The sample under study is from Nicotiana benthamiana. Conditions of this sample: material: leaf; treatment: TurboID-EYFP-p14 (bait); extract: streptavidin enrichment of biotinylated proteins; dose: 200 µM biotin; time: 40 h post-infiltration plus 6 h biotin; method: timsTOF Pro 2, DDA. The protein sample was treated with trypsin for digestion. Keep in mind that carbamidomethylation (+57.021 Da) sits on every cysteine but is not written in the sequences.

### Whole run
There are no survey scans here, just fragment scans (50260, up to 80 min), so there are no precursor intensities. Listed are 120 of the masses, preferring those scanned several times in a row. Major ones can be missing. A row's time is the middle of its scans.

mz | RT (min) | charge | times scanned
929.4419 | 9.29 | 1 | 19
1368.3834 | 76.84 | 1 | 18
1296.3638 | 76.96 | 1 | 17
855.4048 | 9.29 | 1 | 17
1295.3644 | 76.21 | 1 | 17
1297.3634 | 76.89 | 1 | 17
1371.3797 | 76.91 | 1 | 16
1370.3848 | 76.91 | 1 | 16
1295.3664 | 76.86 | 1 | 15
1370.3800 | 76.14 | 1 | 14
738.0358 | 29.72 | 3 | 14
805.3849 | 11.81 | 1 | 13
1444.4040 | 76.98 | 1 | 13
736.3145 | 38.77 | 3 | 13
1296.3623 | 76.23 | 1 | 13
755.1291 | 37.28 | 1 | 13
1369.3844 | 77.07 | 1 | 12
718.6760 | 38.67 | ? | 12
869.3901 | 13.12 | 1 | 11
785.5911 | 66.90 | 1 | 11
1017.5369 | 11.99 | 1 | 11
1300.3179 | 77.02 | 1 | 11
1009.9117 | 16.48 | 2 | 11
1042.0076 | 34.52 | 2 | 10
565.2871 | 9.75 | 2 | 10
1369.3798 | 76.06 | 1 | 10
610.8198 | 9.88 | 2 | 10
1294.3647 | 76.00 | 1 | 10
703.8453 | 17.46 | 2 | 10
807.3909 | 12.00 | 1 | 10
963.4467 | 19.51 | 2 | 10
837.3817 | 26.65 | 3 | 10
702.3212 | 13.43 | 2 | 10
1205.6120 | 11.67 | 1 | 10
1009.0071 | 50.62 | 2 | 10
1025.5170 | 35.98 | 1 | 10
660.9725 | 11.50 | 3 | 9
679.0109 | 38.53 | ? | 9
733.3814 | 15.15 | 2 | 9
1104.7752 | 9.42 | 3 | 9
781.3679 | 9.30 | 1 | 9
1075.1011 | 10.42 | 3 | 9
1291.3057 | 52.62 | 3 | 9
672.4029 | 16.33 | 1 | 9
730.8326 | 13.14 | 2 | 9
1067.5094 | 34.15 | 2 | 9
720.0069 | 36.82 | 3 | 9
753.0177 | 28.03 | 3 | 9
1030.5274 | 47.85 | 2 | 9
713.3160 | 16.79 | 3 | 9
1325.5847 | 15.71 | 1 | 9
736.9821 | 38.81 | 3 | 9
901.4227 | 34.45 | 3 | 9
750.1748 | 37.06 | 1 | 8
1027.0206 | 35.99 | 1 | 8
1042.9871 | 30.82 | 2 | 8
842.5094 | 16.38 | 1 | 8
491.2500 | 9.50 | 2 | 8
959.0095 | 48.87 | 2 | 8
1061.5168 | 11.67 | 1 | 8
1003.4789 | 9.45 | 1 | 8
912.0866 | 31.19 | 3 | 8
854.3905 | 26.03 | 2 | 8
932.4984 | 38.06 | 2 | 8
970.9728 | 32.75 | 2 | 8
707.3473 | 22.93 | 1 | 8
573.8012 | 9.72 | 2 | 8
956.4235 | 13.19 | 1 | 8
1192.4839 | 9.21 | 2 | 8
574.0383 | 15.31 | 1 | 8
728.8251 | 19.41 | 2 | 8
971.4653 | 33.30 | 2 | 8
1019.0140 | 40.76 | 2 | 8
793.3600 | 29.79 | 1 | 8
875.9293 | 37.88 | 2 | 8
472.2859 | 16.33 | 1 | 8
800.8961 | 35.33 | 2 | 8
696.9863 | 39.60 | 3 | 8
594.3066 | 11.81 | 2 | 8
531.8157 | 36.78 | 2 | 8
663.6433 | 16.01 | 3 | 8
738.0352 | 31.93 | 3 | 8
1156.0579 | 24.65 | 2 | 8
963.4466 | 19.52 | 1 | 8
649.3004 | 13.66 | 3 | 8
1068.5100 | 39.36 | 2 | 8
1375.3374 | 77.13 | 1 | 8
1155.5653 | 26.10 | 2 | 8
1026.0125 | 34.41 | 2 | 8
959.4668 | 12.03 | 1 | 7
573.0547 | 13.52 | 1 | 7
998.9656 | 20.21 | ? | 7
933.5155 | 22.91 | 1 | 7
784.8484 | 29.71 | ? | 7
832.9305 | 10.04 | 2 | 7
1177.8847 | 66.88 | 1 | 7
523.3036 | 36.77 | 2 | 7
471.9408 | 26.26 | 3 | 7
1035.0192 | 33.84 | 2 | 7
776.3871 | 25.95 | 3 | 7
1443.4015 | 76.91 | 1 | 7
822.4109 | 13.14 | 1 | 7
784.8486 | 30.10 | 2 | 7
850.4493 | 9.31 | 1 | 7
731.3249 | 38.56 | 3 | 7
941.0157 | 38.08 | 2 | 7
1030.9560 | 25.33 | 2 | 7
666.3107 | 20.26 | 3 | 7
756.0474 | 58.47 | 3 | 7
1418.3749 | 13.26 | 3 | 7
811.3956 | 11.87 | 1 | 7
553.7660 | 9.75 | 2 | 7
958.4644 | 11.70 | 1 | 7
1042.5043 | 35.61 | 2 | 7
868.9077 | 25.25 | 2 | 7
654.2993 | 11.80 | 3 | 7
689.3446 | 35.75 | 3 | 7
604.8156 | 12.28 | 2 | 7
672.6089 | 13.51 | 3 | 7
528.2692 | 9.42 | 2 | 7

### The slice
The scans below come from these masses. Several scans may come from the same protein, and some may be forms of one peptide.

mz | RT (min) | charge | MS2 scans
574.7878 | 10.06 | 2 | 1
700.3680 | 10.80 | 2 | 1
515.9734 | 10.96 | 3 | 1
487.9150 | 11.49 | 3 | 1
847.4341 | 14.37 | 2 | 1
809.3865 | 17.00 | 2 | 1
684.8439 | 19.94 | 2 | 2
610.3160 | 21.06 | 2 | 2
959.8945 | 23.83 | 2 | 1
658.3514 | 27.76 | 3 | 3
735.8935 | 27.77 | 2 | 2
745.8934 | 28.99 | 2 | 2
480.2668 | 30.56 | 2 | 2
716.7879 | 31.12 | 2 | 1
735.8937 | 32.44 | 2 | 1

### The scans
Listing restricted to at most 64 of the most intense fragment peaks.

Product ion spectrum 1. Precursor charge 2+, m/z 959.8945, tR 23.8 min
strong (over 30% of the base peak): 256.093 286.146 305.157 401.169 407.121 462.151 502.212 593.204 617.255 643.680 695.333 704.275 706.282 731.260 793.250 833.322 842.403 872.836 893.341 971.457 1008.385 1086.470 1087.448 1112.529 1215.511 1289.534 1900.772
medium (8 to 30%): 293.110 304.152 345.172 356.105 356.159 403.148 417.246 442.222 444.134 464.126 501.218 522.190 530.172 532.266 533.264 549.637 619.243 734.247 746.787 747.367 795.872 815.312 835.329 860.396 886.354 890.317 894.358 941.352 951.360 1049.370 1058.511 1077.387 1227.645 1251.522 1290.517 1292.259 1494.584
Putative IDs:
- GVSEEDSEDEFYDIER: very strong, 99%
From: TBC1 domain family member 2B-like (LOC104232124, A0A1U7XAR0, Nicotiana sylvestris)
Labelled peaks: 286.146 is y_2-H2O | 417.246 is y_3 | 502.212 is b_5 | 532.266 is y_4 | 695.333 is y_5 | 704.275 is b_7 | 815.312 is b_8-H2O | 833.322 is b_8 | 842.403 is y_6 | 872.836 is y_14-H2O^2 | 971.457 is y_7 | 1077.387 is b_10 | 1086.470 is y_8 | 1215.511 is y_9

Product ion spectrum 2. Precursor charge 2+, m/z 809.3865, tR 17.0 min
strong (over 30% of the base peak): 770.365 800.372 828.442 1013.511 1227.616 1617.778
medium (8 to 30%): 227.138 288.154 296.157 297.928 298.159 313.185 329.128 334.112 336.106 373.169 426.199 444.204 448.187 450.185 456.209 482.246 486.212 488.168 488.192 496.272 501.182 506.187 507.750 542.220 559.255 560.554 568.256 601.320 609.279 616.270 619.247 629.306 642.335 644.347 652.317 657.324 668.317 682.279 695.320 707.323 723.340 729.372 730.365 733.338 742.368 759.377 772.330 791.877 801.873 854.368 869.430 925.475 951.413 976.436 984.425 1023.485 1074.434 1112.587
Putative IDs:
- TASMDVGQVSFHNPK: very strong, 99%
From: Coiled-coil domain-containing protein 25 (LOC104231378, A0A1U7WVN4, Nicotiana sylvestris)
Labelled peaks: 227.138 is y_2-NH3 | 486.212 is int(SFHN) | 506.187 is b_5 | 642.335 is y_5 | 723.340 is y_13^2 | 729.372 is y_6 | 772.330 is b_8-H2O | 800.372 is precursor-H2O^2 | 828.442 is y_7 | 976.436 is b_10 | 1013.511 is y_9 | 1112.587 is y_10 | 1227.616 is y_11

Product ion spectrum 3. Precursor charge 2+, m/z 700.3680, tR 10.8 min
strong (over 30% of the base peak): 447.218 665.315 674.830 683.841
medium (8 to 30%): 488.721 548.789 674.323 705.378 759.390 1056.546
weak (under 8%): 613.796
Putative IDs:
- VFPSENLSTLHR: weak, 60%
From: Uncharacterized protein LOC142173691 (LOC142173691, A0AC58TDX5, Nicotiana tabacum), if the peptide is right
Labelled peaks: 674.323 is b_6 | 1056.546 is y_9

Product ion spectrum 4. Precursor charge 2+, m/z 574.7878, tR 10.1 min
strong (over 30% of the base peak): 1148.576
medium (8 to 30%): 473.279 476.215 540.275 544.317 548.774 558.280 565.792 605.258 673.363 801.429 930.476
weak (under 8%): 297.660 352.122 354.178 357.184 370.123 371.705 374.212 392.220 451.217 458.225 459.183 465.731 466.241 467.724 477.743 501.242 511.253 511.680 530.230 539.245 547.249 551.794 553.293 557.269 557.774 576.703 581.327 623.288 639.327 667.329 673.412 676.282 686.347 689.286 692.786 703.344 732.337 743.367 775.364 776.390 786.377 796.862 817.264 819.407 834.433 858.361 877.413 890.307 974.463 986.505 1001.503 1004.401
Putative IDs:
- FAEQEAVAQR: very strong, 99%
From: TBC1 domain family member 2B-like (LOC104232124, A0A1U7XAR0, Nicotiana sylvestris)
Labelled peaks: 357.184 is y_3-NH3 | 374.212 is y_3 | 459.183 is b_4-NH3 | 465.731 is y_8^2 | 473.279 is y_4 | 476.215 is b_4 | 544.317 is y_5 | 565.792 is precursor-H2O^2 | 605.258 is b_5 | 673.363 is y_6 | 676.282 is b_6 | 775.364 is b_7 | 801.429 is y_7 | 930.476 is y_8 | 974.463 is b_9 | 1001.503 is y_9 | 1148.576 is precursor

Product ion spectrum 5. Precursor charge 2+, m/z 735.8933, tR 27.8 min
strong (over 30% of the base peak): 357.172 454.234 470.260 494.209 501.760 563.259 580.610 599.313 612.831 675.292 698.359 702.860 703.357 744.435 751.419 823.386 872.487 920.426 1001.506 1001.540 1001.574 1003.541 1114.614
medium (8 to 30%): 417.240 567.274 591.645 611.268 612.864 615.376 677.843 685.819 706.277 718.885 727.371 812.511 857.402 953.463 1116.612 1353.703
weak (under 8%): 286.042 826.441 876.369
Putative IDs:
- VEQLEQEVVELR: very strong, 99%
From: TBC1 domain family member 2B-like (LOC104232124, A0A1U7XAR0, Nicotiana sylvestris)
Labelled peaks: 357.172 is b_3 | 417.240 is y_3 | 470.260 is b_4 | 599.313 is b_5 | 612.831 is y_10-H2O^2 | 615.376 is y_5 | 677.843 is y_11-NH3^2 | 727.371 is b_6 | 744.435 is y_6 | 872.487 is y_7 | 1001.540 is y_8 | 1114.614 is y_9 | 1353.703 is y_11-H2O

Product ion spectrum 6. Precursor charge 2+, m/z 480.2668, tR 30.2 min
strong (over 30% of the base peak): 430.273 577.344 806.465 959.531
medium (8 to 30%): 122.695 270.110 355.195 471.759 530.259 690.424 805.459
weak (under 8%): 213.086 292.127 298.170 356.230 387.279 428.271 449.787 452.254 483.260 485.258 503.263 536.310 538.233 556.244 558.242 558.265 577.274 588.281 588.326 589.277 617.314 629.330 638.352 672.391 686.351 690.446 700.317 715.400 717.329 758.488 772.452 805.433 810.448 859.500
Putative IDs:
- GPDIFGVVR: very strong, 99%
From: Superoxide dismutase copper chaperone (LOC104219749, A0A1U7VLA2, Nicotiana sylvestris)
Labelled peaks: 213.086 is int(PD) | 270.110 is b_3 | 356.230 is y_3-NH3 | 430.273 is y_4 | 471.759 is precursor-NH3^2 | 530.259 is b_5 | 577.344 is y_5 | 629.330 is int(PDIFGV) | 686.351 is b_7 | 690.424 is y_6 | 805.459 is y_7 | 959.531 is precursor

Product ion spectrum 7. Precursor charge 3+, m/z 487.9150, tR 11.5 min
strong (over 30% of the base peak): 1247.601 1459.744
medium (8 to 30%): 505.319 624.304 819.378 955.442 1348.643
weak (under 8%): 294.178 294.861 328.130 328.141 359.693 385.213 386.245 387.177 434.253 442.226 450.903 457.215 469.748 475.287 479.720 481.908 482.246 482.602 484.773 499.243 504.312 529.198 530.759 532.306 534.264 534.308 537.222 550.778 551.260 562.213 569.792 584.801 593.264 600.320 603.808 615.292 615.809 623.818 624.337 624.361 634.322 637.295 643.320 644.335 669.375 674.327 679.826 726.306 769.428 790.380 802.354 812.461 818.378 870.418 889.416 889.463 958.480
Putative IDs:
- LTFSQESHGNITK: very strong, 99%
From: AP-4 complex subunit mu (LOC104228720, A0A1U7WXZ7, Nicotiana sylvestris)
Labelled peaks: 457.215 is b_8-NH3^2 | 475.287 is y_4 | 481.908 is precursor-H2O^3 | 482.246 is precursor-NH3^3 | 532.306 is y_5 | 550.778 is y_10^2 | 551.260 is b_10^2 | 615.292 is y_11-H2O^2 | 624.304 is y_11^2 | 669.375 is y_6 | 1247.601 is y_11 | 1348.643 is y_12

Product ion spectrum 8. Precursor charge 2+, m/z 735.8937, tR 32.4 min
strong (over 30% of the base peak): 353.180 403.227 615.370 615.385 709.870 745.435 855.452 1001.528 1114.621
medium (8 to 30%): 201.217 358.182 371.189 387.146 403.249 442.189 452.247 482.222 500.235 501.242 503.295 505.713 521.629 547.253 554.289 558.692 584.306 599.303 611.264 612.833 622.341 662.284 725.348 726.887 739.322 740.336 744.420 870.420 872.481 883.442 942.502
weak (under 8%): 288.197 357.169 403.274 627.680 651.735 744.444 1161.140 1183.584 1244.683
Same precursor as scan 5, but 5 min later. The peaks in common include that scan's b_5, y_5, y_6, y_7, y_8 and y_9.
Putative IDs:
- VEQLEQEVVELR: very strong, 99%
From: TBC1 domain family member 2B-like (LOC104232124, A0A1U7XAR0, Nicotiana sylvestris)
Labelled peaks: 452.247 is b_4-H2O | 500.235 is int(EQLE) | 599.303 is b_5 | 612.833 is y_10-H2O^2 | 615.385 is y_5 | 726.887 is precursor-H2O^2 | 744.420 is y_6 | 855.452 is y_7-NH3 | 872.481 is y_7 | 1001.528 is y_8 | 1114.621 is y_9 | 1183.584 is b_10

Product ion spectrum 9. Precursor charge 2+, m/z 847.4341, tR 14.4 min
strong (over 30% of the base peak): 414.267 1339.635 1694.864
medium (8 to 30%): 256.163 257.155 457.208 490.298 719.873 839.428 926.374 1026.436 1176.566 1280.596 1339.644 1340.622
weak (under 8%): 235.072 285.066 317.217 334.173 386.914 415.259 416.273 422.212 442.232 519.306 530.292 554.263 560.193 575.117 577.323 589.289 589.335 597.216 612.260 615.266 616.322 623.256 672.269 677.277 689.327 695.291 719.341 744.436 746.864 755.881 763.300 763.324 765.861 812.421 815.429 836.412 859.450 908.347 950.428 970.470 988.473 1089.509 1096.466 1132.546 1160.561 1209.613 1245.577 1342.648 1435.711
Putative IDs:
- AIAVYSTEDKSDPGLK: very strong, 99%
From: Superoxide dismutase copper chaperone (LOC104219749, A0A1U7VLA2, Nicotiana sylvestris)
Labelled peaks: 256.163 is b_3 | 317.217 is y_3 | 334.173 is int(AVY) | 414.267 is y_4 | 616.322 is y_6 | 689.327 is b_13^2 | 746.864 is y_14-NH3^2 | 765.861 is b_15-NH3^2 | 859.450 is y_8 | 950.428 is b_9 | 970.470 is y_9-H2O | 1176.566 is y_11 | 1280.596 is b_12 | 1339.635 is y_12

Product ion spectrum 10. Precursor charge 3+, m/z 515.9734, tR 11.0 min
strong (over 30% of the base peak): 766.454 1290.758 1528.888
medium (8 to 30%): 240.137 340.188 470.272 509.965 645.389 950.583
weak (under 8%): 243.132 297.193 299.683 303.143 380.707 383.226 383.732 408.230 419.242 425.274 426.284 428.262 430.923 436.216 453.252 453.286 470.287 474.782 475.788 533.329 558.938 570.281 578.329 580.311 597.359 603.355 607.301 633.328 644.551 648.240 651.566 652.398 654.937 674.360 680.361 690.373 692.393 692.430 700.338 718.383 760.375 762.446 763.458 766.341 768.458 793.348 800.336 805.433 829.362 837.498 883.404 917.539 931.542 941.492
Putative IDs:
- QKPELIAPAKPTPR: strong, 90%
From: Benzyl alcohol O-benzoyltransferase (HSR201, Q8GT20, Nicotiana tabacum)
Labelled peaks: 240.137 is b_2-NH3 | 297.193 is int(PAK) | 299.683 is y_5^2 | 340.188 is int(PEL) | 383.732 is y_7^2 | 453.252 is y_4-NH3 | 470.272 is y_4 | 474.782 is b_9^2 | 475.788 is y_9^2 | 509.965 is precursor-H2O^3 | 578.329 is b_5-H2O | 645.389 is y_12^2 | 692.393 is b_6-NH3 | 762.446 is b_7-H2O | 766.454 is y_7 | 837.498 is y_8 | 931.542 is b_9-NH3 | 950.583 is y_9

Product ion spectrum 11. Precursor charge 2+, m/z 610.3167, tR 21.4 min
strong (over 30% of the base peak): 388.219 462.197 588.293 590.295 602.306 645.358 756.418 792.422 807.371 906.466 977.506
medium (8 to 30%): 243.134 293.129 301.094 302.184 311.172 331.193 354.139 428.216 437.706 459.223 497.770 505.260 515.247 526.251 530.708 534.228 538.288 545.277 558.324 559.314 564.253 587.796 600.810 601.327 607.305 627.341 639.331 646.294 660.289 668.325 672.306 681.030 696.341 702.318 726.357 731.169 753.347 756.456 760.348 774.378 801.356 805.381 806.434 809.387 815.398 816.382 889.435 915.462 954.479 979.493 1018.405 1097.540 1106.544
Putative IDs:
- IEANFSGLSPGK: very strong, 99%
From: Superoxide dismutase copper chaperone (LOC104219749, A0A1U7VLA2, Nicotiana sylvestris)
Labelled peaks: 243.134 is b_2 | 388.219 is y_4 | 428.216 is b_4 | 462.197 is int(EANF) | 558.324 is y_6 | 627.341 is y_7-H2O | 645.358 is y_7 | 702.318 is b_7-NH3 | 792.422 is y_8 | 815.398 is b_8-NH3 | 889.435 is y_9-NH3 | 906.466 is y_9 | 977.506 is y_10 | 1106.544 is y_11

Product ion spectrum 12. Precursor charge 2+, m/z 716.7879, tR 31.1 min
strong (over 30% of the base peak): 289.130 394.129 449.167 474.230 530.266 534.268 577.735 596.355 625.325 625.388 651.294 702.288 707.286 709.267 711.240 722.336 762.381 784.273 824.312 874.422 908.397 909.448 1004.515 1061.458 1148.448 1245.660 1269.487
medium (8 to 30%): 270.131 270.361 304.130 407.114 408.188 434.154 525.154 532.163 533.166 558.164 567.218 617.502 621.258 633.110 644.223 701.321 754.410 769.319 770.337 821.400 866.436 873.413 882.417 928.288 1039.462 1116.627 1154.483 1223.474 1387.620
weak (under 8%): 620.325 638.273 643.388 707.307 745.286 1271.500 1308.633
Putative IDs:
- YDDMWAGWCTK: very strong, 99%
From: UDP-arabinopyranose mutase (LOC104222726, A0A1U7W110, Nicotiana sylvestris)
Labelled peaks: 394.129 is b_3 | 408.188 is y_3 | 577.735 is y_9^2 | 651.294 is y_5 | 711.240 is b_5 | 722.336 is y_6 | 908.397 is y_7 | 1039.462 is y_8 | 1154.483 is y_9 | 1269.487 is y_10

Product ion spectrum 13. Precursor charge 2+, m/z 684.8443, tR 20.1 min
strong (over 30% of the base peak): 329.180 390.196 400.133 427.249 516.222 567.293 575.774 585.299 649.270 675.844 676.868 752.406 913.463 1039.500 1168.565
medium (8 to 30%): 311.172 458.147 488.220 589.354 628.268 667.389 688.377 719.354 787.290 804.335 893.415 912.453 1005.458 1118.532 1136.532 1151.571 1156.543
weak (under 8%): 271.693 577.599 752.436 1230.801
Putative IDs:
- TVQQCYLELSK: very strong, 99%
From: UDP-arabinopyranose mutase (LOC104222726, A0A1U7W110, Nicotiana sylvestris)
Labelled peaks: 311.172 is b_3-H2O | 329.180 is b_3 | 516.222 is int(VQQC) | 575.774 is y_9-H2O^2 | 589.354 is y_5 | 675.844 is precursor-H2O^2 | 752.406 is y_6 | 893.415 is b_7 | 912.453 is y_7 | 1168.565 is y_9

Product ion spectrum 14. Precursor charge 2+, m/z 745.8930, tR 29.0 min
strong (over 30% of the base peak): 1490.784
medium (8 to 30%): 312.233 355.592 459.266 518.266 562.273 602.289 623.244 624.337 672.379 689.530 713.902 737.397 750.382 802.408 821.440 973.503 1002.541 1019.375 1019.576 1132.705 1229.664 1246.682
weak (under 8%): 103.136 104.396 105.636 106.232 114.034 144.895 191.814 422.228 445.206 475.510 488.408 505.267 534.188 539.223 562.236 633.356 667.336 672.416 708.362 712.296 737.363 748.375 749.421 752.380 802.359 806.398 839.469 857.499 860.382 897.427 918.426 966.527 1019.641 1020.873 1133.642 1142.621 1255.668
Putative IDs: unknown

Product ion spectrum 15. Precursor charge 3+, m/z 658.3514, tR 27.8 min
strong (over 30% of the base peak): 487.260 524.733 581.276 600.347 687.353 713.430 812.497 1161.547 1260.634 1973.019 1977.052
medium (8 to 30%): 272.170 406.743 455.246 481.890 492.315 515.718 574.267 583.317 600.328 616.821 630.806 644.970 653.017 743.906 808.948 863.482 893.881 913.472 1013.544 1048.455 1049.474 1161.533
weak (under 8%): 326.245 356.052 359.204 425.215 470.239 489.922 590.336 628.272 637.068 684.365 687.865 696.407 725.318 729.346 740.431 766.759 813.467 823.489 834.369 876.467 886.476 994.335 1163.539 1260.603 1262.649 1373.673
Putative IDs: not identified

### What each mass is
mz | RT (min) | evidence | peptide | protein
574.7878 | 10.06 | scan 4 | FAEQEAVAQR | TBC1 domain family member 2B-like (A0A1U7XAR0)
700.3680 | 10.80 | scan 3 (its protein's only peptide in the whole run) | VFPSENLSTLHR (uncertain) | Uncharacterized protein LOC142173691 (A0AC58TDX5), if the peptide is right (rests on one peptide)
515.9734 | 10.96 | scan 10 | QKPELIAPAKPTPR | HSR201
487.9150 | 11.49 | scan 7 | LTFSQESHGNITK | AP-4 complex subunit mu (A0A1U7WXZ7)
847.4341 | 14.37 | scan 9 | AIAVYSTEDKSDPGLK | Superoxide dismutase copper chaperone (A0A1U7VLA2)
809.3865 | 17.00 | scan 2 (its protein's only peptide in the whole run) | TASMDVGQVSFHNPK | Coiled-coil domain-containing protein 25 (A0A1U7WVN4) (rests on one peptide)
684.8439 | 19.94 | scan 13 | TVQQCYLELSK | UDP-arabinopyranose mutase (A0A1U7W110)
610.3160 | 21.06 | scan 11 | IEANFSGLSPGK | Superoxide dismutase copper chaperone (A0A1U7VLA2)
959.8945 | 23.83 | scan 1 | GVSEEDSEDEFYDIER | TBC1 domain family member 2B-like (A0A1U7XAR0)
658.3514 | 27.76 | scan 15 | unknown | -
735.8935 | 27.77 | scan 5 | VEQLEQEVVELR | TBC1 domain family member 2B-like (A0A1U7XAR0)
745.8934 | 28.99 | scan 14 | unknown | -
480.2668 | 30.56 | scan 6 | GPDIFGVVR | Superoxide dismutase copper chaperone (A0A1U7VLA2)
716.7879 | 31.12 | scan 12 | YDDMWAGWCTK | UDP-arabinopyranose mutase (A0A1U7W110)
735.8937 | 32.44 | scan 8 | VEQLEQEVVELR | TBC1 domain family member 2B-like (A0A1U7XAR0)

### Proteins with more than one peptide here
- Scans 1, 4, 5 and 8: 3 peptides of TBC1 domain family member 2B-like (LOC104232124, A0A1U7XAR0, Nicotiana sylvestris). These scans cover residues 171-186, 647-658 and 691-700 of its 826 residues.
- Scans 6, 9 and 11: 3 peptides of Superoxide dismutase copper chaperone (LOC104219749, A0A1U7VLA2, Nicotiana sylvestris). These scans cover residues 178-186, 197-208 and 266-281 of its 313 residues.
- Scans 12 and 13: 2 peptides of UDP-arabinopyranose mutase (LOC104222726, A0A1U7W110, Nicotiana sylvestris). These scans cover residues 234-244 and 301-311 of its 362 residues.